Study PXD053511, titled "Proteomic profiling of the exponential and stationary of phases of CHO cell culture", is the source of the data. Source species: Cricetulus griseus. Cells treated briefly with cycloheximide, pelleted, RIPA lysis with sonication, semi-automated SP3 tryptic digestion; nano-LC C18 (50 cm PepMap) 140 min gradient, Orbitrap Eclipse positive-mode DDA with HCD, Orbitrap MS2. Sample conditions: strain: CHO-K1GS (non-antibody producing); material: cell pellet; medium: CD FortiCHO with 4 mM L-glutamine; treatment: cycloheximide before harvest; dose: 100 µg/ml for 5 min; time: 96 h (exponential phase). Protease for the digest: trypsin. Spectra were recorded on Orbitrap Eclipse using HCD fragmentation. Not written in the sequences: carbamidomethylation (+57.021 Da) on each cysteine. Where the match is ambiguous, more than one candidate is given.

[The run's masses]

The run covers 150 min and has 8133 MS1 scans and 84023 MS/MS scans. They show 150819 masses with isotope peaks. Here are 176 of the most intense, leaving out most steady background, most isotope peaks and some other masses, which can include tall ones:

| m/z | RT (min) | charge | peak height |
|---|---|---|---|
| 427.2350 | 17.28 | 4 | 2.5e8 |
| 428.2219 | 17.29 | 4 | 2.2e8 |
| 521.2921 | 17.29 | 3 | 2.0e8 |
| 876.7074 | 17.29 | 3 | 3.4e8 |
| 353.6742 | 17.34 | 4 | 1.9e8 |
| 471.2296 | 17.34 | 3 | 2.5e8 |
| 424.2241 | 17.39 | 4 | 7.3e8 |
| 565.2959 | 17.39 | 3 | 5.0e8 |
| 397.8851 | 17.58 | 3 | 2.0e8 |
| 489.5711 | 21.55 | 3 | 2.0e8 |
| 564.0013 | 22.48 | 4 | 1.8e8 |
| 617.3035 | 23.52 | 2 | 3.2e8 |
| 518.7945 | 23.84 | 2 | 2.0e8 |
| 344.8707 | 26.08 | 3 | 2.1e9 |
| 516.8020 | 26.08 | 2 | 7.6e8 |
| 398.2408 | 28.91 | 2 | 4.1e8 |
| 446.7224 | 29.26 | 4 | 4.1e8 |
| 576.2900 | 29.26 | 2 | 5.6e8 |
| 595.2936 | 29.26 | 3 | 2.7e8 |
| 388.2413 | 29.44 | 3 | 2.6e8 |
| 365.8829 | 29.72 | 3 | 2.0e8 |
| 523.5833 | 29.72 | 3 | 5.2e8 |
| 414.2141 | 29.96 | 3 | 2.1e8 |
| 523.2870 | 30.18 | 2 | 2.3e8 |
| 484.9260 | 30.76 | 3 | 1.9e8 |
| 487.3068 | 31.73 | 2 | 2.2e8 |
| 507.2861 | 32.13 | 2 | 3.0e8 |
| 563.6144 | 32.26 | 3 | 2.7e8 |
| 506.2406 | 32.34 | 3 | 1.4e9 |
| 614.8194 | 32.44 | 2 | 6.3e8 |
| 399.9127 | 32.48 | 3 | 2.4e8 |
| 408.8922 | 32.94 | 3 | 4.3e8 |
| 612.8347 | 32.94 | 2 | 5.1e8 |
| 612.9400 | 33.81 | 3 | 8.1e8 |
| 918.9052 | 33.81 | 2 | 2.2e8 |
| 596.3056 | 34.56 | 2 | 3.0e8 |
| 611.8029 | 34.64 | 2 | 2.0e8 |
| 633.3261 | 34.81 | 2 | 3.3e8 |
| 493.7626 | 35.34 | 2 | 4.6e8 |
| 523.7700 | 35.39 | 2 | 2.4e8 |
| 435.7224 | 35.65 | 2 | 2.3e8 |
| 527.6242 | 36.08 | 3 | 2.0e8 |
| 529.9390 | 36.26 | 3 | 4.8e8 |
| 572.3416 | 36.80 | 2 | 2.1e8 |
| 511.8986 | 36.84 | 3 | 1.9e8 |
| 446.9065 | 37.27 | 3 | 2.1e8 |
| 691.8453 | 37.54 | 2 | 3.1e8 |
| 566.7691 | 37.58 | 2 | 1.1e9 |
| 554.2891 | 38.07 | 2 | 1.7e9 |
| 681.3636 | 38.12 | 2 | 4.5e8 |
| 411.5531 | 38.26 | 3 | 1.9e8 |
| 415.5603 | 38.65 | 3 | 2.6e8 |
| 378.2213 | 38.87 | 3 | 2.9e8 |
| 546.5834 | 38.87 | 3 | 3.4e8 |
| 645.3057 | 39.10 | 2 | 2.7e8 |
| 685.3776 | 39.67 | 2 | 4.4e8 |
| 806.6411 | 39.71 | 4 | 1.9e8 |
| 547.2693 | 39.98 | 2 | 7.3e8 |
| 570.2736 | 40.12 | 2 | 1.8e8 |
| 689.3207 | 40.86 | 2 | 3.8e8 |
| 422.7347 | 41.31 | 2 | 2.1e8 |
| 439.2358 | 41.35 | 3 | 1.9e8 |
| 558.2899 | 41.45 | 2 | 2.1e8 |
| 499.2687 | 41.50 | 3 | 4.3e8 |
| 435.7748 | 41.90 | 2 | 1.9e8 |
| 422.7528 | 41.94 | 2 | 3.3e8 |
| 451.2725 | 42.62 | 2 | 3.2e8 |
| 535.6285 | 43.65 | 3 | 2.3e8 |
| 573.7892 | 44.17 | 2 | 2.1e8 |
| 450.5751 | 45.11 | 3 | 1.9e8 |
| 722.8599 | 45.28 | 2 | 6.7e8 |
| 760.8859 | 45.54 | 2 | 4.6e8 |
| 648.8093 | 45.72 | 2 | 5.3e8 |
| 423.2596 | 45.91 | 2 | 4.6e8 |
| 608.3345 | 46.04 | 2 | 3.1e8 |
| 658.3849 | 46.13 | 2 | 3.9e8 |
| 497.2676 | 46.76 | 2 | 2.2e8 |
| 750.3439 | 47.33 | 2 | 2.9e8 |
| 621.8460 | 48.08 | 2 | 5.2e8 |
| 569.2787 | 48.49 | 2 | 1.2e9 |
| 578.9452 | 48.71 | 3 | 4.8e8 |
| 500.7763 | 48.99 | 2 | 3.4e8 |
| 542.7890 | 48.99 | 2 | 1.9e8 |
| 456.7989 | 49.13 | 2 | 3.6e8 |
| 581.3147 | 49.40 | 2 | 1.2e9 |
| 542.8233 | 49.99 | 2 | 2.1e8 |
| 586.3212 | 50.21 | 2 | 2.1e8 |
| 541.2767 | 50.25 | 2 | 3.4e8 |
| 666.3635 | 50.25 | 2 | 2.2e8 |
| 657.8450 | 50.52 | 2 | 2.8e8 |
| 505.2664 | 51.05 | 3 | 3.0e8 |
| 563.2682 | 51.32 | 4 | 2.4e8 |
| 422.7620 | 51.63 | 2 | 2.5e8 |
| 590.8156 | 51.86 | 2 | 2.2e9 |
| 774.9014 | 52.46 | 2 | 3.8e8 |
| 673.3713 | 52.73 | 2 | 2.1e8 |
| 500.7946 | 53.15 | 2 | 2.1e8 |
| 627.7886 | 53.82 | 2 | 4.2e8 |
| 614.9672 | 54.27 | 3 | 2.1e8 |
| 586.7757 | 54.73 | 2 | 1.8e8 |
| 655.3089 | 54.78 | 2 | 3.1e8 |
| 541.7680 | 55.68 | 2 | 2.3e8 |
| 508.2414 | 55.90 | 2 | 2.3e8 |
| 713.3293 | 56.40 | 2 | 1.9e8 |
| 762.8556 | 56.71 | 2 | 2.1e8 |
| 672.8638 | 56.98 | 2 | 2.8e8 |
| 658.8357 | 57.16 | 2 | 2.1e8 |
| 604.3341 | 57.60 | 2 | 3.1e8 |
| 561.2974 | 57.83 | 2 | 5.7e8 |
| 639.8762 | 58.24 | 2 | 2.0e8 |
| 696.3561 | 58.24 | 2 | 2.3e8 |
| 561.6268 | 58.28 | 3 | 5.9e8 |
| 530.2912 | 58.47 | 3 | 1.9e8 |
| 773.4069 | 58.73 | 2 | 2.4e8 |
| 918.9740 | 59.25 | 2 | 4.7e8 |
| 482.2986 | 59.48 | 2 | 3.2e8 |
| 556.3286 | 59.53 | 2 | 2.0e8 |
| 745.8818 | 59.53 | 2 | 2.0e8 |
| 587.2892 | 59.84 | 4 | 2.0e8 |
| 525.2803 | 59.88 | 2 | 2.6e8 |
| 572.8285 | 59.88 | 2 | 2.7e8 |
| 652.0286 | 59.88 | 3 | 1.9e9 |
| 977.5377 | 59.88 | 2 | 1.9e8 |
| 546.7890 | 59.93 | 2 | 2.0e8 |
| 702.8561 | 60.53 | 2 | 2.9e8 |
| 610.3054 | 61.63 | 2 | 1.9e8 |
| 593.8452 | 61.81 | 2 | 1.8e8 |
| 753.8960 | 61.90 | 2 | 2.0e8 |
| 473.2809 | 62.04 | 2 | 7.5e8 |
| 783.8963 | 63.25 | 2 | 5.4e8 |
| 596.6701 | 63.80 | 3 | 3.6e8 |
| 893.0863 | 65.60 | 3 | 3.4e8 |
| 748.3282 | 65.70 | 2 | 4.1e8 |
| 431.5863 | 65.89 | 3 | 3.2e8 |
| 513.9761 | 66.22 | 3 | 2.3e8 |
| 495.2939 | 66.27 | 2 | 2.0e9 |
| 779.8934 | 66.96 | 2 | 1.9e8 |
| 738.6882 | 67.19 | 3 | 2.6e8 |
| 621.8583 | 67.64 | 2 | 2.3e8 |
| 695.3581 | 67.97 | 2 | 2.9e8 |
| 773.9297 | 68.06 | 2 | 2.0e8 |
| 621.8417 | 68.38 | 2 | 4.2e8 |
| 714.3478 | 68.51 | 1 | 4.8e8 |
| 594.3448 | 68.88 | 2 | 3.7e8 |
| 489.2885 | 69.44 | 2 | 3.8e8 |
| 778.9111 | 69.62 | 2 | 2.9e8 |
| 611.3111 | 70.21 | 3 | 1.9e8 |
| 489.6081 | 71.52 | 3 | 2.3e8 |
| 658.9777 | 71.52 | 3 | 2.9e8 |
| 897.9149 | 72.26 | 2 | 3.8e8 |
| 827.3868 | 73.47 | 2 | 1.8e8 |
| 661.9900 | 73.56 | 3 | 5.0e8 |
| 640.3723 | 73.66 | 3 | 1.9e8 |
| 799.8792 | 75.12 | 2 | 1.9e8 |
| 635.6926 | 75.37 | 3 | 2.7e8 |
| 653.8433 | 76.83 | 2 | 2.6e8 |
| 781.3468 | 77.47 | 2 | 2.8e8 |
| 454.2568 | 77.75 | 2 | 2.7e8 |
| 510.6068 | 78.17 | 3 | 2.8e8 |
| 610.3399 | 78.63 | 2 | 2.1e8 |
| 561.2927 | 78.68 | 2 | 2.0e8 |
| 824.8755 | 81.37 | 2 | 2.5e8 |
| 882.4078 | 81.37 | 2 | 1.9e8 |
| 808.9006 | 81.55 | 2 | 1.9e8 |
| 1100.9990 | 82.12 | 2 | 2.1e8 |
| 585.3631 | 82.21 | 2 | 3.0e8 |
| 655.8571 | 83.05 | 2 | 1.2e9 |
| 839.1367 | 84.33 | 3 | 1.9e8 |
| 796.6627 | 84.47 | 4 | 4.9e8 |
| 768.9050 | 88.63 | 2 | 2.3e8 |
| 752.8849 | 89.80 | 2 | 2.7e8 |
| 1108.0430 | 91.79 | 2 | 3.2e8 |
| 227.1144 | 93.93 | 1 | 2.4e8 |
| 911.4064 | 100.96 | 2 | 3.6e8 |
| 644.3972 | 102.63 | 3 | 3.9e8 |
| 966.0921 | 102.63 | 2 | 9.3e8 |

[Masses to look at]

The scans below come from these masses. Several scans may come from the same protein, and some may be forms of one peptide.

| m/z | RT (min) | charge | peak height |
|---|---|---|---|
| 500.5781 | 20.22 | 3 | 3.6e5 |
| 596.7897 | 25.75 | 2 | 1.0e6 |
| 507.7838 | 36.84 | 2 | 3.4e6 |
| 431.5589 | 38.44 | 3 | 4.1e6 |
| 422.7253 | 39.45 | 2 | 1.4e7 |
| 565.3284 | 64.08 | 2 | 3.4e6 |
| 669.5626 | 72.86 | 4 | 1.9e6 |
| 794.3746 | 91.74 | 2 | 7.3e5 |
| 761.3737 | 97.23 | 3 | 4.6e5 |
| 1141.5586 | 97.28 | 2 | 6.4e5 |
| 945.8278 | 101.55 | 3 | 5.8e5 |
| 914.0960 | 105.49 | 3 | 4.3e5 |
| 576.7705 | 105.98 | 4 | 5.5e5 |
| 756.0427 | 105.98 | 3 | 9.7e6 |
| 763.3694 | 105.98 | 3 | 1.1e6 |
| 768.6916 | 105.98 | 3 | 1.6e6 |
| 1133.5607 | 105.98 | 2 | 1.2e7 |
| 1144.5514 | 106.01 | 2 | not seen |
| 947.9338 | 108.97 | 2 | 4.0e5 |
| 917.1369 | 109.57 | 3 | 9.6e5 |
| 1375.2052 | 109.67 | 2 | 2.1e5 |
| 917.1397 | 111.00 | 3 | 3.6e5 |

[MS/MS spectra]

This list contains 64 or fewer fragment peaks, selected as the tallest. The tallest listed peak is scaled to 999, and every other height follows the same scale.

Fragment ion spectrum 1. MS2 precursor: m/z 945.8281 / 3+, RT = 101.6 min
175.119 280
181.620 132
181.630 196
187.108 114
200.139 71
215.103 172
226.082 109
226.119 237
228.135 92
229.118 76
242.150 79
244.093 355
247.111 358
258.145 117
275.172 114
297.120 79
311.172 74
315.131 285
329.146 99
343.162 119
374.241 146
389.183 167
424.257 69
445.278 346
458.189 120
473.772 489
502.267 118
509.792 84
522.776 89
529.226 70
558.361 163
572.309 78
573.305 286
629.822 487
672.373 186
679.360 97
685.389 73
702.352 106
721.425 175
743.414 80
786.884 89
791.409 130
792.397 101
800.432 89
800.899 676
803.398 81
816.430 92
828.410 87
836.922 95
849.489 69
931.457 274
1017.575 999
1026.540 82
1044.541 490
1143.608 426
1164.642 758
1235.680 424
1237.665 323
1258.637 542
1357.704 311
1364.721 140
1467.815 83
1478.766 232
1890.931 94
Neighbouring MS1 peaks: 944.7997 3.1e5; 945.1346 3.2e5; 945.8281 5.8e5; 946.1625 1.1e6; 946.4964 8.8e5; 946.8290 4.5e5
Peak labels: 275.17 is y2 +QK | 374.24 is y3 +V | 445.28 is y4 +A | 558.36 is y5 +L | 721.43 is y6 +Y | 849.49 is y7 +Q | 473.77 is y8 2+ +P | 1017.58 is y9 +A | 1164.64 is y10 +F | 1235.68 is y11 +A | 1364.72 is y12 +E | 1478.77 is y13 +N | 242.15 is b3 +AGL | 685.39 is b7 | 816.43 is b8 +M | 931.46 is b9 +D | 1044.54 is b10 +L | 522.78 is b10 2+ | 1143.61 is b11 +V | 572.31 is b11 2+ | 1258.64 is b12 +D | 629.82 is b12 2+ | 1357.70 is b13 +V | 679.36 is b13 2+ | 800.90 is b15 2+ +NE | 258.15 is y2-NH3 | 311.17 is b4-H2O | 424.26 is b5-H2O | 187.11 is int(VD-CO) | 200.14 is int(VQ-CO) | 215.10 is int(VD) | 226.08 is int(NE-H2O) | 226.12 is int(PQ) | 228.14 is int(VQ) | 229.12 is int(DL) | 244.09 is int(NE) | 297.12 is int(NEA-H2O) | 315.13 is int(NEA) | 329.15 is int(DVN) | 343.16 is int(VNE) | 389.18 is int(PQY) | 458.19 is int(DVNE) | 502.27 is int(PQYL) | 573.31 is int(PQYLA) | 672.37 is int(PQYLAV)
Call: AGLSLKDMDLVDVNEAFAPQYLAVQK
Estimated confidence: almost certain, 99%

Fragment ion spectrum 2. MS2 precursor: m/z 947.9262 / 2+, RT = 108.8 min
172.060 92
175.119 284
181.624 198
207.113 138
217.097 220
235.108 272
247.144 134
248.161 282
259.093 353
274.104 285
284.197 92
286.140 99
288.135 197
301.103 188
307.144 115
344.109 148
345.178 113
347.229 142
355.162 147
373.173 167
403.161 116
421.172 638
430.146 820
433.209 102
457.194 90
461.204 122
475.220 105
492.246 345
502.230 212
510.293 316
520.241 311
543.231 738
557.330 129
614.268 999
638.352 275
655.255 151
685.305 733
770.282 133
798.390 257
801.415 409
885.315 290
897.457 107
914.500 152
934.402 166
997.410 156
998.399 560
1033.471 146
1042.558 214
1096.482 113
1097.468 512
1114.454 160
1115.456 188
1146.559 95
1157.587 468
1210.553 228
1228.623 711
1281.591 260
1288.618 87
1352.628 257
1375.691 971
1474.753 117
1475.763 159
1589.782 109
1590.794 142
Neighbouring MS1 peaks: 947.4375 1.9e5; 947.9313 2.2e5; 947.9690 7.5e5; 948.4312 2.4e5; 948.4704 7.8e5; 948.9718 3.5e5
Peak labels: -
Call: not identified
Several fragments fit a peptide of similar m/z: FSADVFADQLYQYVTK, charge 2, m/z 947.97; its peaks: 235.11 is b2 | 248.16 is y2 | 347.23 is y3 | 421.17 is b4 | 510.29 is y4 | 520.24 is b5 | 638.35 is y5 | 801.42 is y6 | 914.50 is y7 | 1042.56 is y8 | 1157.59 is y9 | 1228.62 is y10 | 1375.69 is y11 | 1474.75 is y12 | 1589.78 is y13

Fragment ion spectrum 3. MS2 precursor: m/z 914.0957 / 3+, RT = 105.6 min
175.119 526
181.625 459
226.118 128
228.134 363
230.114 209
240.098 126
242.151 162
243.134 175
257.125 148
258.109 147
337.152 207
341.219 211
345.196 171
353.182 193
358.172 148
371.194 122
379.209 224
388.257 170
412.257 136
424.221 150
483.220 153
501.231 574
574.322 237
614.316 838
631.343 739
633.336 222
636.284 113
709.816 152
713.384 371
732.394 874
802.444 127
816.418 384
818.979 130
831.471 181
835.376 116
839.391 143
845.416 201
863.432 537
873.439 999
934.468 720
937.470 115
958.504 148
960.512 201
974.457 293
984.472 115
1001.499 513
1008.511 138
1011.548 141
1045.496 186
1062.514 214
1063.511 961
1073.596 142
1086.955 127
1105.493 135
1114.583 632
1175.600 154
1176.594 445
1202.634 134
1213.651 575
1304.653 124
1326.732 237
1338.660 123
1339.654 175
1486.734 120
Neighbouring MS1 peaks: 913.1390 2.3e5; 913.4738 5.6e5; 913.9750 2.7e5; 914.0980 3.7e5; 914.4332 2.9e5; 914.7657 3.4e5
Peak labels: 388.26 is y3 +QLK | 574.32 is y5 +GE | 631.34 is y6 +G | 732.39 is y7 +T | 863.43 is y8 +M | 934.47 is y9 +A | 1063.51 is y10 +E | 1176.59 is y11 +L | 1304.65 is y12 +Q | 845.42 is b8 | 974.46 is b9 +E | 1105.49 is b10 +M | 614.32 is y6-NH3 | 1045.50 is y10-H2O | 242.15 is int(AGI) | 353.18 is int(EQL-H2O) | 371.19 is int(EQL)
Call: MAGIEITEEMTTEQLEAMTGGEQLK
Estimated confidence: almost certain, 99%

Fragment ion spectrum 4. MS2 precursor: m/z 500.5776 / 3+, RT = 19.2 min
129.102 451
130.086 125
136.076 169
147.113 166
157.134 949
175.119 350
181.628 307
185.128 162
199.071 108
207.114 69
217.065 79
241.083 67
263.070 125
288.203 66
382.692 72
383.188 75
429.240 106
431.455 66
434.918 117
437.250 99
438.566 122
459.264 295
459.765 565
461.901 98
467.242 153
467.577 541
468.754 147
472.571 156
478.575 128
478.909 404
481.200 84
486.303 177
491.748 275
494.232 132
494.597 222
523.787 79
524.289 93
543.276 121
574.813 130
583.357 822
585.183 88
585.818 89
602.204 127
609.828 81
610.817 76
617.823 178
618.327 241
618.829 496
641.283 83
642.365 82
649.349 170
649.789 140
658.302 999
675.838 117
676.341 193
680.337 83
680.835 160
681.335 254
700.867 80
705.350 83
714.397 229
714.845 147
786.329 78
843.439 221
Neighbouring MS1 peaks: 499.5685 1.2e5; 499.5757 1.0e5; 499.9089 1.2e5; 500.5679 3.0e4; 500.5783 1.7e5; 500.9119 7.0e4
Peak labels: 147.11 is y1 +K | 486.30 is y4 +PNK | 583.36 is y5 +P | 714.40 is y6 +M | 843.44 is y7 +E | 543.28 is y9 2+ +NQ | 658.30 is y11 2+ +DD | 714.85 is y12 2+ +I | 185.13 is b2 +AI | 786.33 is b7 | 129.10 is y1-H2O | 130.09 is y1-NH3 | 649.79 is y11-NH3 2+ | 157.13 is a2 | 437.25 is int(PPNK)
Call: AIDDNQEMPPNKK
Estimated confidence: almost certain, 99%

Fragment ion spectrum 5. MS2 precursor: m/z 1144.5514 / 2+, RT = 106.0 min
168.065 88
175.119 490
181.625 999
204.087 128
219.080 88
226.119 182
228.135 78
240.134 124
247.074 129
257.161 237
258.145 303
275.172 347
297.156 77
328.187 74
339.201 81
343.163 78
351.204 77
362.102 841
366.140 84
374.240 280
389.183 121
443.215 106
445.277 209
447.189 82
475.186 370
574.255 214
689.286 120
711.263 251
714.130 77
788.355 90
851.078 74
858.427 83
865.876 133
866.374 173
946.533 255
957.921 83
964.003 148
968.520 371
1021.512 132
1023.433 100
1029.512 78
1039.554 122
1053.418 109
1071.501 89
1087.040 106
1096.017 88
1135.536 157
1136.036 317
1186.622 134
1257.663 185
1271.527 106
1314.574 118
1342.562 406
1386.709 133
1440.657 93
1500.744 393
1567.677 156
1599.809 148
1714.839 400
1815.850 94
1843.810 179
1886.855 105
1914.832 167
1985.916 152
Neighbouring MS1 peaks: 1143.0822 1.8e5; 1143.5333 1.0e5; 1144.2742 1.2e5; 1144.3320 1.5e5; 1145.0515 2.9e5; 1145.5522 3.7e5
Compared with scan 1, this peptide measures about 547.37 Da lighter. The peaks in common include scan 1's y2, y3 and y4.
Peak labels: 275.17 is y2 +QK | 374.24 is y3 +V | 445.28 is y4 +A | 946.53 is y8 | 1386.71 is y12 | 1500.74 is y13 +N | 1599.81 is y14 +V | 1714.84 is y15 +D | 964.00 is y17 2+ +LV | 1021.51 is y18 2+ +D | 1087.04 is y19 2+ +M | 247.07 is b2 +DM | 362.10 is b3 +D | 475.19 is b4 +L | 574.26 is b5 +V | 689.29 is b6 +D | 788.36 is b7 +V | 1053.42 is b9 +NE[Cation:Na] | 1271.53 is b11 +AF | 1342.56 is b12 +A | 1567.68 is b14 +PQ | 1843.81 is b16 +YL | 1914.83 is b17 +A | 257.16 is y2-H2O | 258.15 is y2-NH3 | 219.08 is a2 | 447.19 is a4 | 1314.57 is a12 | 1886.86 is a17 | 1135.54 is parent-H2O 2+ | 1136.04 is parent-NH3 2+ | 226.12 is int(PQ) | 228.14 is int(VQ) | 297.16 is int(APQ) | 328.19 is int(DLV) | 389.18 is int(PQY) | 443.22 is int(DLVD)
Call: DMDLVDVNEAFAPQYLAVQK plus a sodium ion in place of a proton (+21.982 Da), site not determined
Estimated confidence: highly likely, 90%

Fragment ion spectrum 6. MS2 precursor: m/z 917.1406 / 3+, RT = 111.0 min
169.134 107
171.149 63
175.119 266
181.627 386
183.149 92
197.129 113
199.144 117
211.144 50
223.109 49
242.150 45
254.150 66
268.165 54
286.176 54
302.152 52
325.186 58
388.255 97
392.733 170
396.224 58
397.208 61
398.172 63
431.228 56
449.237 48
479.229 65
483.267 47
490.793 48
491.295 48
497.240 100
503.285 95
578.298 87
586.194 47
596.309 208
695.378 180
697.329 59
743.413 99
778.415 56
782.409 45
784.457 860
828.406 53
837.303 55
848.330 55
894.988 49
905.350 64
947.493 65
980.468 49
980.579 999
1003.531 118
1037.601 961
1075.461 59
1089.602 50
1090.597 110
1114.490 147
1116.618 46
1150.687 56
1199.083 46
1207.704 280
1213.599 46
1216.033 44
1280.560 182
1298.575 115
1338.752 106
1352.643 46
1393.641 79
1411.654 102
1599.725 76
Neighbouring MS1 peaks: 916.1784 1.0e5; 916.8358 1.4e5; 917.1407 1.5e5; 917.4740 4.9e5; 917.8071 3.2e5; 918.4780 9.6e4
Peak labels: 388.26 is y4 | 503.29 is y5 +N[Deamidated] | 784.46 is y8 +PAI | 392.73 is y8 2+ | 980.58 is y10 +PV | 490.79 is y10 2+ | 1037.60 is y11 +G | 1150.69 is y12 +I | 1207.70 is y13 +G | 1338.75 is y14 +M | 199.14 is b2 +VV | 286.18 is b3 +S | 449.24 is b4 +Y | 596.31 is b5 +F | 695.38 is b6 +V | 782.41 is b7 +S | 1114.49 is b10 +GCD | 1298.58 is b12 +PS | 1411.65 is b13 +I | 1599.73 is b15 +MG | 268.17 is b3-H2O | 431.23 is b4-H2O | 578.30 is b5-H2O | 1280.56 is b12-H2O | 1393.64 is b13-H2O | 171.15 is a2 | 169.13 is int(PV-CO) | 197.13 is int(PV) | 242.15 is int(GAL) | 254.15 is int(GPV) | 302.15 is int(IMG) | 325.19 is int(GIGP) | 397.21 is int(PAIN[Deamidated]) | 398.17 is int(SYF) | 497.24 is int(VSYF) | 491.30 is y10 2+ isotope
Call: VVSYFVSGCDPSIMGIGPVPAIN[Deamidated]GALK
Estimated confidence: almost certain, 98%

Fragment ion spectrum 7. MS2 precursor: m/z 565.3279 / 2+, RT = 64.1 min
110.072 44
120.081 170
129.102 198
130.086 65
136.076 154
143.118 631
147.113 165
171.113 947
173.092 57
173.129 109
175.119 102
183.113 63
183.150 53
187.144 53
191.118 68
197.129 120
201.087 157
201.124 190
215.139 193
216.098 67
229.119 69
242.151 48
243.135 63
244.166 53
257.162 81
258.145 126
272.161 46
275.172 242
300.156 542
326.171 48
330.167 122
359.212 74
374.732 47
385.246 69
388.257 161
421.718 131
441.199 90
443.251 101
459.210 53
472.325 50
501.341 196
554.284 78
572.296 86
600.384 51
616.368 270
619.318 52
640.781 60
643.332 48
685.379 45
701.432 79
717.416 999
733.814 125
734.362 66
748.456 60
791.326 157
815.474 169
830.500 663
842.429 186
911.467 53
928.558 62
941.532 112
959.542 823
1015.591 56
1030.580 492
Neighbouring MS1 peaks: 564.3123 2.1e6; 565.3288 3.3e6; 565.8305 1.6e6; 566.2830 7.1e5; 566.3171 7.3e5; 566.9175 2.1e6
Peak labels: 147.11 is y1 +K | 275.17 is y2 +Q | 388.26 is y3 +I | 501.34 is y4 +L | 616.37 is y5 +D | 717.42 is y6 +T | 359.21 is y6 2+ | 830.50 is y7 +I | 959.54 is y8 +E | 1030.58 is y9 +A | 171.11 is b2 +VA | 300.16 is b3 +E | 129.10 is y1-H2O | 130.09 is y1-NH3 | 257.16 is y2-H2O | 258.15 is y2-NH3 | 941.53 is y8-H2O | 143.12 is a2 | 272.16 is a3 | 173.09 is int(AE-CO) | 187.14 is int(IT-CO) | 197.13 is int(IT-H2O) | 201.09 is int(AE) | 201.12 is int(DL-CO) | 215.14 is int(IT) | 229.12 is int(DL) | 242.15 is int(IQ) | 243.14 is int(EI) | 330.17 is int(ITD) | 443.25 is int(ITDL) | 459.21 is int(EITD)
Call: VAEITDLIQK
Estimated confidence: almost certain, 99%

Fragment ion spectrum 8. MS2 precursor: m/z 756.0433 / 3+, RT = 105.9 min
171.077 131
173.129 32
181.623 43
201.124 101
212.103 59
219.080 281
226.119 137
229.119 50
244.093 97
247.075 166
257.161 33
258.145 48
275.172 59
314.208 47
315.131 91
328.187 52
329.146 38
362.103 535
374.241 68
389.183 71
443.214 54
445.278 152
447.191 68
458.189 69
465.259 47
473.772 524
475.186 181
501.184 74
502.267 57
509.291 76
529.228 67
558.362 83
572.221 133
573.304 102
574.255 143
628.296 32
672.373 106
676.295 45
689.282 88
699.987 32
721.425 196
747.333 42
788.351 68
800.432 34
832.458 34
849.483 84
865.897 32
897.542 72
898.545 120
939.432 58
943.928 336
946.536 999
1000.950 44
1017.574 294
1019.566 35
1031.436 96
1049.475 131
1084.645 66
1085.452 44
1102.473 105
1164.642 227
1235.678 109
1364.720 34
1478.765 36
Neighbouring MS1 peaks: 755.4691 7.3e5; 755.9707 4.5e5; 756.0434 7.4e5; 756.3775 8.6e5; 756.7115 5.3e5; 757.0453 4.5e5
Against scan 5, the neutral mass is about 21.98 Da lighter. Recurring here: that scan's b4, b5, b6, b7, y2, y3, y4 and y8. Shifted by that mass: that scan's b9 to 1031.44, y12 to 1364.72, y13 to 1478.77.
Peak labels: 275.17 is y2 +QK | 374.24 is y3 +V | 445.28 is y4 +A | 558.36 is y5 +L | 721.43 is y6 +Y | 849.48 is y7 +Q | 946.54 is y8 +P | 473.77 is y8 2+ | 1017.57 is y9 +A | 509.29 is y9 2+ | 1164.64 is y10 +F | 1235.68 is y11 +A | 1364.72 is y12 +E | 1478.77 is y13 +N | 247.08 is b2 +DM | 362.10 is b3 +D | 475.19 is b4 +L | 574.26 is b5 +V | 689.28 is b6 +D | 788.35 is b7 +V | 1031.44 is b9 +NE | 1102.47 is b10 +A | 257.16 is y2-H2O | 258.15 is y2-NH3 | 832.46 is y7-NH3 | 465.26 is y8-NH3 2+ | 1085.45 is b10-NH3 | 219.08 is a2 | 447.19 is a4 | 201.12 is int(DL-CO) | 226.12 is int(PQ) | 229.12 is int(DL) | 244.09 is int(NE) | 315.13 is int(NEA) | 328.19 is int(DLV) | 329.15 is int(DVN) | 389.18 is int(PQY) | 443.21 is int(DLVD) | 458.19 is int(DVNE) | 502.27 is int(PQYL) | 573.30 is int(PQYLA) | 672.37 is int(PQYLAV)
Call: DMDLVDVNEAFAPQYLAVQK
Estimated confidence: almost certain, 99%

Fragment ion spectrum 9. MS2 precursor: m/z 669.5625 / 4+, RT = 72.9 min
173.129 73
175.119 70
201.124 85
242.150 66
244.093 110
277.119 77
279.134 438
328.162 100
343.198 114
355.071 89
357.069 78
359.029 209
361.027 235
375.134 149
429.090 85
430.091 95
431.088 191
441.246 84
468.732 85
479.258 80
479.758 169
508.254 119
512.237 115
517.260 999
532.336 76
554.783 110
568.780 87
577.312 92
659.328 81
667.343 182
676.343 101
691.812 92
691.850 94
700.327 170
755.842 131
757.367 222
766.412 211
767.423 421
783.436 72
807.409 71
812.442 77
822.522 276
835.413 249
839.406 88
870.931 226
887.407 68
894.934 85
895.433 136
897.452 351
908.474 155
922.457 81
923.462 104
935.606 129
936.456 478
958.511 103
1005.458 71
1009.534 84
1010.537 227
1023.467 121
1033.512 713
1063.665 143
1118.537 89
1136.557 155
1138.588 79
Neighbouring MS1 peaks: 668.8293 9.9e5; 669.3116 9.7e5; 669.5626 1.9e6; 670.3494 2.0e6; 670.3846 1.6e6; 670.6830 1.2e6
Peak labels: 676.34 is y6 | 839.41 is y7 +Y | 936.46 is y8 +P | 468.73 is y8 2+ | 1033.51 is y9 +P | 517.26 is y9 2+ | 1023.47 is b9 | 512.24 is b9 2+ | 1136.56 is b10 +I | 568.78 is b10 2+ | 691.81 is b12 2+ +MD | 755.84 is b13 2+ +Q | 508.25 is y9-H2O 2+ | 1005.46 is b9-H2O | 1118.54 is b10-H2O | 375.13 is int(MDQ)
Call: IGDWQHAQSIMDQMPPYYAASHK at M+1
Estimated confidence: highly likely, 90%

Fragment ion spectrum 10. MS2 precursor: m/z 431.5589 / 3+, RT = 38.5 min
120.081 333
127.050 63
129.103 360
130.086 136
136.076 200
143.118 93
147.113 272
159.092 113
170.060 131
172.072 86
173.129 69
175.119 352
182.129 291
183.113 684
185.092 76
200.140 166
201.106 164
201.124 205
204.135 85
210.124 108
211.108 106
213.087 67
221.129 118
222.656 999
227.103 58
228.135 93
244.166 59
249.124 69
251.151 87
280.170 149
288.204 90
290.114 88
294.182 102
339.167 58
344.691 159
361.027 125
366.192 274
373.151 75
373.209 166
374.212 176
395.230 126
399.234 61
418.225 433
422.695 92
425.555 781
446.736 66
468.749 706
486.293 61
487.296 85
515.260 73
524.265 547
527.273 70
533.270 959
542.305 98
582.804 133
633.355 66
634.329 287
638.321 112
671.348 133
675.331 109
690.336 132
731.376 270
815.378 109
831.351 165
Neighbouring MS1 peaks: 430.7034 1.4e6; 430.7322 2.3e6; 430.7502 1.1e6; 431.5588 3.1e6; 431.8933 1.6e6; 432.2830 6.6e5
Peak labels: 175.12 is y1 +R | 222.66 is y3 2+ +LR | 280.17 is y4 2+ +D | 344.69 is y5 2+ +E | 418.23 is y6 2+ +F | 468.75 is y7 2+ +T | 533.27 is y8 2+ +E | 582.80 is y9 2+ +V | 228.14 is b2 +QV | 542.31 is y4-NH3 | 671.35 is y5-NH3 | 524.27 is y8-H2O 2+ | 210.12 is b2-H2O | 211.11 is b2-NH3 | 339.17 is b3-H2O | 831.35 is b7-H2O | 200.14 is a2 | 425.56 is parent-H2O 3+ | 221.13 is int(TF-CO) | 249.12 is int(TF) | 120.08 is imm F
Call: QVETFEDLRR
Estimated confidence: almost certain, 99%

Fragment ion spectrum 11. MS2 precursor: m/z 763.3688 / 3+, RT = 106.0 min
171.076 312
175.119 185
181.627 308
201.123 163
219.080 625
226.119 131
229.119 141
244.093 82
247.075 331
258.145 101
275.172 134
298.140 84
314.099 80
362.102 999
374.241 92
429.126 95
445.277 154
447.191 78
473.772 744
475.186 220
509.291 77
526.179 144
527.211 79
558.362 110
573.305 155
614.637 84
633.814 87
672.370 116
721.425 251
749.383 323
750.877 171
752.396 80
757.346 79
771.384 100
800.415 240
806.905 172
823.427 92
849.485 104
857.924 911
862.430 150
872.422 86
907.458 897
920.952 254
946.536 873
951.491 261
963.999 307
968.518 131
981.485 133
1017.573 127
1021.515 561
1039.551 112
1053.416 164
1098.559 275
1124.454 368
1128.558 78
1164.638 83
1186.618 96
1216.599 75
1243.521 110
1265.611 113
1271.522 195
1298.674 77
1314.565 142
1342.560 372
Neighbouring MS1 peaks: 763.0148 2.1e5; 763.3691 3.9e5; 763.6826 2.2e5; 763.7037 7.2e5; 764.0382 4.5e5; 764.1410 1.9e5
Same neutral mass as scan 5, in a different charge state and at about the same time. Shared peaks include scan 5's b11, b12, y2, y3, y4, y8, y17 2+ and y18 2+.
Peak labels: 275.17 is y2 +QK | 374.24 is y3 +V | 445.28 is y4 +A | 558.36 is y5 +L | 721.43 is y6 +Y | 849.49 is y7 +Q | 946.54 is y8 +P | 473.77 is y8 2+ | 1017.57 is y9 +A | 509.29 is y9 2+ | 1164.64 is y10 +F | 750.88 is y13 2+ +NE[Cation:Na]A | 800.42 is y14 2+ +V | 857.92 is y15 2+ +D | 907.46 is y16 2+ +V | 964.00 is y17 2+ +L | 1021.52 is y18 2+ +D | 247.08 is b2 +DM | 362.10 is b3 +D | 475.19 is b4 +L | 1053.42 is b9 | 1124.45 is b10 +A | 1271.52 is b11 +F | 1342.56 is b12 +A | 258.15 is y2-NH3 | 219.08 is a2 | 447.19 is a4 | 1243.52 is a11 | 1314.57 is a12 | 201.12 is int(DL-CO) | 226.12 is int(PQ) | 229.12 is int(DL) | 573.31 is int(PQYLA) | 672.37 is int(PQYLAV)
Call: DMDLVDVNEAFAPQYLAVQK plus a sodium ion in place of a proton (+21.982 Da), site not determined
Estimated confidence: highly likely, 90%

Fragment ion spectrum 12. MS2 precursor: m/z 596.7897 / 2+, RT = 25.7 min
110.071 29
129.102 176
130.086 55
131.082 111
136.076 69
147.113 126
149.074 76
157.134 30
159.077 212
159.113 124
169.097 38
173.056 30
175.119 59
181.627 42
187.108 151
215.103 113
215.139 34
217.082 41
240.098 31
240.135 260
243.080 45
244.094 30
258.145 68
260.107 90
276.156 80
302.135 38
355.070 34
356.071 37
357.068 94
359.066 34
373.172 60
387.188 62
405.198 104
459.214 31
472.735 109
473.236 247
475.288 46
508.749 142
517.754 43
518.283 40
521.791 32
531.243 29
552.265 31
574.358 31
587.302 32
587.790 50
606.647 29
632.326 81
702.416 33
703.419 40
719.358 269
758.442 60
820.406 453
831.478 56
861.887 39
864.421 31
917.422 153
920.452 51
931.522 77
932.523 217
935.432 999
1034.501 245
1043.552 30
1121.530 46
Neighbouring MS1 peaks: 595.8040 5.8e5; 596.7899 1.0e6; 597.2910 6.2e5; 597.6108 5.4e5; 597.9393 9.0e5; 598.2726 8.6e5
Peak labels: 147.11 is y1 +K | 276.16 is y2 +E | 405.20 is y3 +E | 518.28 is y4 +I | 632.33 is y5 +N | 719.36 is y6 +S | 820.41 is y7 +T | 935.43 is y8 +D | 1034.50 is y9 +V | 517.75 is y9 2+ | 1121.53 is y10 +S | 159.08 is b2 +AS | 258.15 is b3 +V | 373.17 is b4 +D | 917.42 is b9 | 129.10 is y1-H2O | 130.09 is y1-NH3 | 387.19 is y3-H2O | 459.21 is y8-H2O 2+ | 508.75 is y9-H2O 2+ | 552.27 is y10-H2O 2+ | 240.14 is b3-H2O | 131.08 is a2 | 159.11 is int(SV-CO) | 169.10 is int(SV-H2O) | 187.11 is int(SV) | 215.10 is int(VD) | 217.08 is int(DT) | 302.14 is int(SVD)
Call: ASVDTSNIEEK
Estimated confidence: almost certain, 99%

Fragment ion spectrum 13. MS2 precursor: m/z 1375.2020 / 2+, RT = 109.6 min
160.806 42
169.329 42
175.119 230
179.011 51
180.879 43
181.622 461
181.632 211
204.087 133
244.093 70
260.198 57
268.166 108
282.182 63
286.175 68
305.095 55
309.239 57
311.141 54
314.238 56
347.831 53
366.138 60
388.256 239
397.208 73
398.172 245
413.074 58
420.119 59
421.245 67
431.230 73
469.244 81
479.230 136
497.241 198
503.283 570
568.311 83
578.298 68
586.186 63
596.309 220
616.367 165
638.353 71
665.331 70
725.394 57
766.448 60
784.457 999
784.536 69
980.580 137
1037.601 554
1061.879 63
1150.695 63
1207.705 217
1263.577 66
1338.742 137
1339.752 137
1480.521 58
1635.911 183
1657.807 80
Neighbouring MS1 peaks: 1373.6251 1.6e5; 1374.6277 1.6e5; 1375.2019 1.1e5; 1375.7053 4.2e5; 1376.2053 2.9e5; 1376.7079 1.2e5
The same neutral mass as scan 6, at another charge. Shared peaks include scan 6's b5, y4, y5, y8, y10, y11, y13 and y14.
Peak labels: 260.20 is y2 +LK | 388.26 is y4 +GA | 503.28 is y5 +N[Deamidated] | 616.37 is y6 +I | 784.46 is y8 +PA | 980.58 is y10 +PV | 1037.60 is y11 +G | 1207.71 is y13 +GI | 1338.74 is y14 +M | 1635.91 is y17 +PSI | 286.18 is b3 +VVS | 596.31 is b5 +YF | 268.17 is b3-H2O | 431.23 is b4-H2O | 578.30 is b5-H2O | 568.31 is a5 | 244.09 is int(N[Deamidated]GA) | 282.18 is int(PAI) | 311.14 is int(YF) | 397.21 is int(PAIN[Deamidated]) | 398.17 is int(SYF) | 420.12 is int(SGCD) | 497.24 is int(VSYF) | 1339.75 is y14 isotope
Call: VVSYFVSGCDPSIMGIGPVPAIN[Deamidated]GALK
Estimated confidence: almost certain, 99%

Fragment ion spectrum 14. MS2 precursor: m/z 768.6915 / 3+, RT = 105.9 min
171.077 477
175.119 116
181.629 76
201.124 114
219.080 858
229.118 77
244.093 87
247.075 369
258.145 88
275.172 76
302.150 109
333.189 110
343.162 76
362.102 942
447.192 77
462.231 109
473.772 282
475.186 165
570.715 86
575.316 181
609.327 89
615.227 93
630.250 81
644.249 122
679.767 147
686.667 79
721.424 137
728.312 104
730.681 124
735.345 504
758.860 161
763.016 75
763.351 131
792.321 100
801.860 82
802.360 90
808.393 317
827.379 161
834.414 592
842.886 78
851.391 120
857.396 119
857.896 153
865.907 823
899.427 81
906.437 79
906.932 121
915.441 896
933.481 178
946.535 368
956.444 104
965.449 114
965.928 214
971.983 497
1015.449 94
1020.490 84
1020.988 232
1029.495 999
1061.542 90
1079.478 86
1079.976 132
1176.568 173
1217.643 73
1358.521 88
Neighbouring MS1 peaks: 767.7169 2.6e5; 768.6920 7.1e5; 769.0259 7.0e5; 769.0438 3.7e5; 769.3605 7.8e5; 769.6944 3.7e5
Peak labels: 275.17 is y2 +QK | 721.42 is y6 | 946.54 is y8 +PQ | 473.77 is y8 2+ | 758.86 is y13 2+ | 808.39 is y14 2+ +V | 865.91 is y15 2+ +D | 915.44 is y16 2+ +V | 971.98 is y17 2+ +L | 1029.50 is y18 2+ +D | 686.67 is y18 3+ | 247.08 is b2 +DM | 362.10 is b3 +D | 475.19 is b4 +L | 1358.52 is b12 | 258.15 is y2-NH3 | 857.40 is y15-NH3 2+ | 906.44 is y16-H2O 2+ | 906.93 is y16-NH3 2+ | 1020.49 is y18-H2O 2+ | 1020.99 is y18-NH3 2+ | 219.08 is a2 | 447.19 is a4 | 763.02 is parent-NH3 3+ | 201.12 is int(DL-CO) | 229.12 is int(DL) | 763.35 is parent-NH3 3+ isotope | 857.90 is y15-NH3 2+ isotope
Call: DMDLVDVNEAFAPQYLAVQK with a calcium ion in place of two protons (+37.947 Da); the site is not settled
Estimated confidence: about even, 40%

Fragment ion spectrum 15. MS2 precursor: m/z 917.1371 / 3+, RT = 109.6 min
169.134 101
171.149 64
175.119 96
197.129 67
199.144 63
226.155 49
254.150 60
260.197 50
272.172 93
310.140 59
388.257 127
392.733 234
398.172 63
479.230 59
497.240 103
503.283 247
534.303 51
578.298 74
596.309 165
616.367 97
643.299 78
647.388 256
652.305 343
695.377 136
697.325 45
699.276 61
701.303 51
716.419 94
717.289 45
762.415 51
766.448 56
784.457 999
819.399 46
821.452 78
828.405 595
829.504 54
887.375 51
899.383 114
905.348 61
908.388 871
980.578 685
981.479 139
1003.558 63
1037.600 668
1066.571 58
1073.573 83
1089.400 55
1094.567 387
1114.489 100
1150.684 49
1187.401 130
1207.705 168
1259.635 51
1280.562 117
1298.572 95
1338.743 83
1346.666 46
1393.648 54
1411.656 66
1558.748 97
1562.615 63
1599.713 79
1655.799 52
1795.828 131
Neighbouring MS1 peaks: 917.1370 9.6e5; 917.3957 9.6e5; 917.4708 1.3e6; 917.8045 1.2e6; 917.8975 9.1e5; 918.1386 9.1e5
The same neutral mass as scan 13, in a different charge state and at about the same time. The peaks in common include scan 13's y4, y5, y6, y8, y10, y11, y13 and y14.
Peak labels: 260.20 is y2 +LK | 388.26 is y4 +GA | 503.28 is y5 +N[Deamidated] | 616.37 is y6 +I | 784.46 is y8 +PA | 392.73 is y8 2+ | 980.58 is y10 +PV | 1037.60 is y11 +G | 1150.68 is y12 +I | 1207.71 is y13 +G | 1338.74 is y14 +M | 199.14 is b2 +VV | 596.31 is b5 +SYF | 695.38 is b6 +V | 1114.49 is b10 | 1298.57 is b12 +PS | 1411.66 is b13 +I | 1599.71 is b15 +MG | 578.30 is b5-H2O | 1280.56 is b12-H2O | 1393.65 is b13-H2O | 171.15 is a2 | 169.13 is int(PV-CO) | 197.13 is int(PV) | 254.15 is int(GPV) | 398.17 is int(SYF) | 497.24 is int(VSYF)
Call: VVSYFVSGCDPSIMGIGPVPAIN[Deamidated]GALK
Estimated confidence: almost certain, 99%

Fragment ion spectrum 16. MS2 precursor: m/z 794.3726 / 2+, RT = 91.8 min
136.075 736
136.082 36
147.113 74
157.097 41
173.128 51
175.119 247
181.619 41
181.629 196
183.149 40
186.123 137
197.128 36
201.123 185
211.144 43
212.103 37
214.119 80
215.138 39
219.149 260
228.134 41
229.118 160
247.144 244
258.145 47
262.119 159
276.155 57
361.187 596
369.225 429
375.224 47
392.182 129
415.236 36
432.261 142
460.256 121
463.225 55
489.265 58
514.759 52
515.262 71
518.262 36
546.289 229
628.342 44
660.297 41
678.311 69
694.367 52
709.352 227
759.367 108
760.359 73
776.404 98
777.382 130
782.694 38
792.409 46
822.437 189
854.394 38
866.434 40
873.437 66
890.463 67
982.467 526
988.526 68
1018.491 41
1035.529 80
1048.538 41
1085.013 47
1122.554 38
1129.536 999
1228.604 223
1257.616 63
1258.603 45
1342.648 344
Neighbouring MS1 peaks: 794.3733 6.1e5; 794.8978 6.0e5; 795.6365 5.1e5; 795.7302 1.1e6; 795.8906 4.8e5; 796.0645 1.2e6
Peak labels: -
Call: unassigned
Several fragments fit a peptide of similar m/z: VFNVFCLYGNVEK, charge 2, m/z 794.90; its peaks: 147.11 is y1 | 247.14 is b2 | 276.16 is y2 | 361.19 is b3 | 375.22 is y3 | 460.26 is b4 | 489.27 is y4 | 546.29 is y5 | 709.35 is y6 | 822.44 is y7 | 982.47 is y8 | 1129.54 is y9 | 1228.60 is y10 | 1342.65 is y11

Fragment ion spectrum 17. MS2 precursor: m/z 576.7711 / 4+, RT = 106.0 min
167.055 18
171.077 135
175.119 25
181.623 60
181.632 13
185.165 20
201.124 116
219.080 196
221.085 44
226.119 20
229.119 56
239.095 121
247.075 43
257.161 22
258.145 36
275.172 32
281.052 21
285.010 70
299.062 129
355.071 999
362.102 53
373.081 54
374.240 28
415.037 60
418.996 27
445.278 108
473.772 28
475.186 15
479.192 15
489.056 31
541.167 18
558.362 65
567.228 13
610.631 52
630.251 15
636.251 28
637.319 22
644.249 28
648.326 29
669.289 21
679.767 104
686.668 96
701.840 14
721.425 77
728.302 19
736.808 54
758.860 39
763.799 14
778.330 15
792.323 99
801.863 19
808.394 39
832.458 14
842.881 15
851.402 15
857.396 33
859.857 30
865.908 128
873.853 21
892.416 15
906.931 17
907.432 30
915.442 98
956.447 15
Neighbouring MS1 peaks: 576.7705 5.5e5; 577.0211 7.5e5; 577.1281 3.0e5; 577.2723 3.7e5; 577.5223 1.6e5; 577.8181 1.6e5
Compared with scan 8, the neutral mass is about 37.95 Da heavier. Shared peaks include scan 8's b3, b4, y2, y3, y4, y5, y6 and y8 2+.
Peak labels: 275.17 is y2 +QK | 374.24 is y3 +V | 445.28 is y4 +A | 558.36 is y5 +L | 721.43 is y6 +Y | 473.77 is y8 2+ +PQ | 701.84 is y12 2+ | 758.86 is y13 2+ +N | 808.39 is y14 2+ +V | 865.91 is y15 2+ +D | 915.44 is y16 2+ +V | 247.08 is b2 +DM | 362.10 is b3 +D | 475.19 is b4 +L | 257.16 is y2-H2O | 258.15 is y2-NH3 | 832.46 is y7-NH3 | 857.40 is y15-NH3 2+ | 906.93 is y16-NH3 2+ | 219.08 is a2 | 907.43 is y16-NH3 2+ isotope
Call: DMDLVDVNEAFAPQYLAVQK, carrying a calcium ion in place of two protons (+37.947 Da) at an undetermined site
Estimated confidence: highly likely, 90%

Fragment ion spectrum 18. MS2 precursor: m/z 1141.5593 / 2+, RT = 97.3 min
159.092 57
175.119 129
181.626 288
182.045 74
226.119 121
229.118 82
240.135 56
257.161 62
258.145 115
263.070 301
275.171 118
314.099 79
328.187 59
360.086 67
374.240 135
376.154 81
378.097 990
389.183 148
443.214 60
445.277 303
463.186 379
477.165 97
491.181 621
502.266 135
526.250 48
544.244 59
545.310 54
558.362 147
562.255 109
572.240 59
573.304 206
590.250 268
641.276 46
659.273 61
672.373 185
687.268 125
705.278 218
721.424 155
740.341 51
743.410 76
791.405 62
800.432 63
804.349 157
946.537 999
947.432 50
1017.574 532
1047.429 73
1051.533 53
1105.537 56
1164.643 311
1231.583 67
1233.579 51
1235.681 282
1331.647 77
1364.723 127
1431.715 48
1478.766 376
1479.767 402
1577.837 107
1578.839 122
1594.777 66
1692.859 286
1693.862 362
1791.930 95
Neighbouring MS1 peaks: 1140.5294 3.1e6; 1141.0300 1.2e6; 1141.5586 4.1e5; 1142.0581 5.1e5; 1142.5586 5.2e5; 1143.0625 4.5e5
Against scan 8, this peptide measures about 16.00 Da heavier. Recurring here: scan 8's y5, y6, y8, y9, y10, y11, y12 and y13. Moved by the same mass: that scan's b2 to 263.07, b3 to 378.10, b4 to 491.18, b5 to 590.25, b6 to 705.28.
Peak labels: 275.17 is y2 +QK | 374.24 is y3 +V | 445.28 is y4 +A | 558.36 is y5 +L | 721.42 is y6 +Y | 946.54 is y8 +PQ | 1017.57 is y9 +A | 1164.64 is y10 +F | 1235.68 is y11 +A | 1364.72 is y12 +E | 1478.77 is y13 +N | 1577.84 is y14 +V | 1692.86 is y15 +D | 1791.93 is y16 +V | 263.07 is b2 +DM[Oxidation] | 378.10 is b3 +D | 491.18 is b4 +L | 590.25 is b5 +V | 705.28 is b6 +D | 804.35 is b7 +V | 1047.43 is b9 +NE | 257.16 is y2-H2O | 258.15 is y2-NH3 | 314.10 is b3-CH4SO | 360.09 is b3-H2O | 526.25 is b5-CH4SO | 572.24 is b5-H2O | 641.28 is b6-CH4SO | 687.27 is b6-H2O | 463.19 is a4 | 562.26 is a5 | 226.12 is int(PQ) | 229.12 is int(DL) | 328.19 is int(DLV) | 376.15 is int(M[Oxidation]DL) | 389.18 is int(PQY) | 443.21 is int(DLVD) | 502.27 is int(PQYL) | 573.30 is int(PQYLA) | 672.37 is int(PQYLAV) | 1479.77 is y13 isotope | 1578.84 is y14 isotope | 1693.86 is y15 isotope
Call: DM[Oxidation]DLVDVNEAFAPQYLAVQK
Estimated confidence: almost certain, 99%

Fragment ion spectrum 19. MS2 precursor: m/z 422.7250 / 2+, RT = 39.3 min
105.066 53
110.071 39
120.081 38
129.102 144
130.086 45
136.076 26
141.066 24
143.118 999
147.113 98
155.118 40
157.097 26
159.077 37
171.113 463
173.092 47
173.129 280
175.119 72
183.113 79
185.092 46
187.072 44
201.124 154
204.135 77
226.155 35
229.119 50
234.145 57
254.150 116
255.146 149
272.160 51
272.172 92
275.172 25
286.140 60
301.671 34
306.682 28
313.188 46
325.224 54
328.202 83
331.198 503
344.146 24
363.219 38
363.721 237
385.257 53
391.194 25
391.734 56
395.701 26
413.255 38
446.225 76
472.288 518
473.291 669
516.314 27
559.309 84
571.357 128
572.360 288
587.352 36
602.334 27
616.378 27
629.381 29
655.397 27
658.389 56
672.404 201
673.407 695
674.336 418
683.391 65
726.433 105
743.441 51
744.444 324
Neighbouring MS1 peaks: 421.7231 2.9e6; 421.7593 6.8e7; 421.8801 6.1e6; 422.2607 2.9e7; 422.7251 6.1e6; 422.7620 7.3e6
Peak labels: 147.11 is y1 +K | 234.15 is y2 +S | 331.20 is y3 +P | 446.23 is y4 +D | 559.31 is y5 +L | 674.34 is y6 +D | 171.11 is b2 +GL | 286.14 is b3 +D | 129.10 is y1-H2O | 130.09 is y1-NH3 | 313.19 is y3-H2O | 143.12 is a2 | 344.15 is int(DLD)
Call: GLDLDPSK
Estimated confidence: almost certain, 99%

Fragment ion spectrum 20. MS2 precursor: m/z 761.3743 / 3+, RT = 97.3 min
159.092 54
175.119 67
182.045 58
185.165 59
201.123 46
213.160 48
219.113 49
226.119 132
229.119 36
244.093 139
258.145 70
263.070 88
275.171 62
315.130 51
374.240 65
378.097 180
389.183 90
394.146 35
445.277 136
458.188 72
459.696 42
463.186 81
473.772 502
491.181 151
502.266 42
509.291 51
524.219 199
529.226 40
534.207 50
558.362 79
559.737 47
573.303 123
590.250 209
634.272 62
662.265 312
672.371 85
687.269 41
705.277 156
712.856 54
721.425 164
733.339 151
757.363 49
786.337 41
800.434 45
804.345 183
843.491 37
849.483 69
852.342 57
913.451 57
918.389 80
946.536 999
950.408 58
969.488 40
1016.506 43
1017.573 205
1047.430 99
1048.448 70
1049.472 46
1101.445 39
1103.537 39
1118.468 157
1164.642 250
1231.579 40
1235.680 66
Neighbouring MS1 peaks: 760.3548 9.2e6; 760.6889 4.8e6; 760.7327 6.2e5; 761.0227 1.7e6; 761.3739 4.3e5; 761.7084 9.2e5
The same neutral mass as scan 18, at another charge and at about the same time. Shared peaks include scan 18's y3, y4, y5, y6, y8, y9, y10 and y11.
Peak labels: 275.17 is y2 +QK | 374.24 is y3 +V | 445.28 is y4 +A | 558.36 is y5 +L | 721.43 is y6 +Y | 849.48 is y7 +Q | 946.54 is y8 +P | 473.77 is y8 2+ | 1017.57 is y9 +A | 509.29 is y9 2+ | 1164.64 is y10 +F | 1235.68 is y11 +A | 263.07 is b2 +DM[Oxidation] | 378.10 is b3 +D | 491.18 is b4 +L | 590.25 is b5 +V | 705.28 is b6 +D | 804.35 is b7 +V | 918.39 is b8 +N | 1047.43 is b9 +E | 1118.47 is b10 +A | 258.15 is y2-NH3 | 687.27 is b6-H2O | 786.34 is b7-H2O | 1101.45 is b10-NH3 | 463.19 is a4 | 185.17 is int(LV-CO) | 201.12 is int(DL-CO) | 213.16 is int(LV) | 219.11 is int(AF) | 226.12 is int(PQ) | 229.12 is int(DL) | 244.09 is int(NE) | 315.13 is int(NEA) | 389.18 is int(PQY) | 458.19 is int(DVNE) | 502.27 is int(PQYL) | 573.30 is int(PQYLA) | 672.37 is int(PQYLAV)
Call: DM[Oxidation]DLVDVNEAFAPQYLAVQK
Estimated confidence: almost certain, 99%

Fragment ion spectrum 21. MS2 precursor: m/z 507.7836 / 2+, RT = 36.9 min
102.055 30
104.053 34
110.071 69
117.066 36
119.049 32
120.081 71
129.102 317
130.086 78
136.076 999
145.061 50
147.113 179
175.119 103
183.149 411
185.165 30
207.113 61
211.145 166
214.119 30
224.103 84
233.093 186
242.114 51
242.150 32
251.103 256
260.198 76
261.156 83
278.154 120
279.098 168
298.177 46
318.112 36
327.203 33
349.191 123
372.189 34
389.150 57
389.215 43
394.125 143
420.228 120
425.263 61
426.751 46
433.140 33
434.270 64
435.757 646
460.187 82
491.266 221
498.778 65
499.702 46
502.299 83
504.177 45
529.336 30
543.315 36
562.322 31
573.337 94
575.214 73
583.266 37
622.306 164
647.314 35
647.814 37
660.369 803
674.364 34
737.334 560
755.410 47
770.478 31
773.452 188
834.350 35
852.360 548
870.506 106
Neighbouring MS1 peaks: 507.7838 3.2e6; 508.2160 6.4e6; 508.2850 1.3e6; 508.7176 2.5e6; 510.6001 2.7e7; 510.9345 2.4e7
Peak labels: 147.11 is y1 +K | 261.16 is y2 +N | 389.22 is y3 +Q | 502.30 is y4 +L | 573.34 is y5 +A | 660.37 is y6 +S | 773.45 is y7 +I | 870.51 is y8 +P | 435.76 is y8 2+ | 145.06 is b2 +GS | 242.11 is b3 +P | 129.10 is y1-H2O | 130.09 is y1-NH3 | 372.19 is y3-NH3 | 426.75 is y8-H2O 2+ | 224.10 is b3-H2O | 117.07 is a2 | 214.12 is a3 | 498.78 is parent-H2O 2+ | 298.18 is int(SPI)
Call: GSPISALQNK
Estimated confidence: almost certain, 99%
Likely also present: YDDMAAAMK, charge 2, m/z 508.22; its peaks: 278.15 is y2 | 279.10 is b2 | 349.19 is y3 | 394.13 is b3 | 420.23 is y4 | 491.27 is y5 | 622.31 is y6 | 737.33 is y7 | 852.36 is y8

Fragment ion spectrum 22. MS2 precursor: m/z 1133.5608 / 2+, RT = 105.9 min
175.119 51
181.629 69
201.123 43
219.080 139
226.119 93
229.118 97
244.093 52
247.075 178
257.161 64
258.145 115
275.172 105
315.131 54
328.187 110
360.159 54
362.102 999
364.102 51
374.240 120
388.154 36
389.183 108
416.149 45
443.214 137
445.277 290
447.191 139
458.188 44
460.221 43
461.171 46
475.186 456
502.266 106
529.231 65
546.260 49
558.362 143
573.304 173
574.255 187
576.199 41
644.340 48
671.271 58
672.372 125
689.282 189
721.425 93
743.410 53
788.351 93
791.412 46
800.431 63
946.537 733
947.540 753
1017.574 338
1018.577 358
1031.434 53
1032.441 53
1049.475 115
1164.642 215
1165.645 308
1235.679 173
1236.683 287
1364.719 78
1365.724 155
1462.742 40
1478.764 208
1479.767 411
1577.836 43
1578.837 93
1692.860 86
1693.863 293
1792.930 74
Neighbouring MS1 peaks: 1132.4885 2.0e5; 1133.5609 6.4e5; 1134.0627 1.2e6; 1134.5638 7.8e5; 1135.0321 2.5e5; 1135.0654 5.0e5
Same neutral mass as scan 8, in a different charge state and at about the same time. Recurring here: that scan's y5, y6, y8, y9, y10, y11, y12 and y13.
Peak labels: 275.17 is y2 +QK | 374.24 is y3 +V | 445.28 is y4 +A | 558.36 is y5 +L | 721.43 is y6 +Y | 946.54 is y8 +PQ | 1017.57 is y9 +A | 1164.64 is y10 +F | 1235.68 is y11 +A | 1364.72 is y12 +E | 1478.76 is y13 +N | 1577.84 is y14 +V | 1692.86 is y15 +D | 247.08 is b2 +DM | 362.10 is b3 +D | 475.19 is b4 +L | 574.26 is b5 +V | 689.28 is b6 +D | 788.35 is b7 +V | 1031.43 is b9 +NE | 257.16 is y2-H2O | 258.15 is y2-NH3 | 671.27 is b6-H2O | 219.08 is a2 | 447.19 is a4 | 546.26 is a5 | 201.12 is int(DL-CO) | 226.12 is int(PQ) | 229.12 is int(DL) | 244.09 is int(NE) | 315.13 is int(NEA) | 328.19 is int(DLV) | 360.16 is int(MDL) | 389.18 is int(PQY) | 443.21 is int(DLVD) | 458.19 is int(DVNE) | 460.22 is int(APQY) | 502.27 is int(PQYL) | 573.30 is int(PQYLA) | 672.37 is int(PQYLAV) | 947.54 is y8 isotope | 1018.58 is y9 isotope | 1032.44 is b9 isotope | 1165.65 is y10 isotope
Call: DMDLVDVNEAFAPQYLAVQK
Estimated confidence: almost certain, 99%

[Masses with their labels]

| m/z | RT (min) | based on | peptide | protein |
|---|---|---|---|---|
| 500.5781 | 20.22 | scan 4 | AIDDNQEMPPNKK | Thoc2 |
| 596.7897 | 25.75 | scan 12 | ASVDTSNIEEK | Exosc9 |
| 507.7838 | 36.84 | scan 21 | GSPISALQNK | Thoc2 |
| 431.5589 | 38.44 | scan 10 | QVETFEDLRR | Thoc2 |
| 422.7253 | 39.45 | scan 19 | GLDLDPSK | Unconventional myosin-Vb (G3HQI8) |
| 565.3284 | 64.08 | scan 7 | VAEITDLIQK | Exosc9 |
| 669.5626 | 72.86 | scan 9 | IGDWQHAQSIMDQMPPYYAASHK at M+1 | Thoc2 |
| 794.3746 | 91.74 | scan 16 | unknown | - |
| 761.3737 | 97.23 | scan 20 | DM[Oxidation]DLVDVNEAFAPQYLAVQK | Unconventional myosin-Vb (G3HQI8) |
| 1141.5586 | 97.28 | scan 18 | DM[Oxidation]DLVDVNEAFAPQYLAVQK | Unconventional myosin-Vb (G3HQI8) |
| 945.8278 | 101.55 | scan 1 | AGLSLKDMDLVDVNEAFAPQYLAVQK | Unconventional myosin-Vb (G3HQI8) |
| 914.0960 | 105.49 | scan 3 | MAGIEITEEMTTEQLEAMTGGEQLK | Thoc2 |
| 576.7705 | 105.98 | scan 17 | DMDLVDVNEAFAPQYLAVQK plus a calcium ion in place of two protons (+37.947 Da), site not determined | Unconventional myosin-Vb (G3HQI8) |
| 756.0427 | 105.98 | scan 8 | DMDLVDVNEAFAPQYLAVQK | Unconventional myosin-Vb (G3HQI8) |
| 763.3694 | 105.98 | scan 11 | DMDLVDVNEAFAPQYLAVQK plus a sodium ion in place of a proton (+21.982 Da), site not determined | Unconventional myosin-Vb (G3HQI8) |
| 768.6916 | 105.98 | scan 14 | DMDLVDVNEAFAPQYLAVQK with a calcium ion in place of two protons (+37.947 Da) (unlocalised) (only a guess) | Unconventional myosin-Vb (G3HQI8), if the peptide is right |
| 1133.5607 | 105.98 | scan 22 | DMDLVDVNEAFAPQYLAVQK | Unconventional myosin-Vb (G3HQI8) |
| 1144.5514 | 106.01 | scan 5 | DMDLVDVNEAFAPQYLAVQK with a sodium ion in place of a proton (+21.982 Da) (unlocalised) | Unconventional myosin-Vb (G3HQI8) |
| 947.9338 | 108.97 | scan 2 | unknown | - |
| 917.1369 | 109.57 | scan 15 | VVSYFVSGCDPSIMGIGPVPAIN[Deamidated]GALK | Unconventional myosin-Vb (G3HQI8) |
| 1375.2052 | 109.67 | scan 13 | VVSYFVSGCDPSIMGIGPVPAIN[Deamidated]GALK | Unconventional myosin-Vb (G3HQI8) |
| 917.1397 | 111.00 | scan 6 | VVSYFVSGCDPSIMGIGPVPAIN[Deamidated]GALK | Unconventional myosin-Vb (G3HQI8) |

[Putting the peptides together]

- Scans 1, 5, 6, 8, 11, 13, 15, 17, 18, 19, 20 and 22: 4 peptides of Unconventional myosin-Vb (I79_013090, G3HQI8). These scans cover residues 1891-1917 and 1919-1952 of its 2009 residues. Scan 14 may belong here too.
- Scans 3, 4, 9, 10 and 21: 5 peptides of THO complex subunit 2 (Thoc2, A0A8C2M7L1). These scans cover residues 355-377, 406-415, 420-429, 686-710 and 912-924 of its 1620 residues.
- Scans 7 and 12: 2 peptides of Exosome complex component RRP45 (Exosc9, A0A061IRB6). These scans cover residues 258-267 and 301-311 of its 437 residues.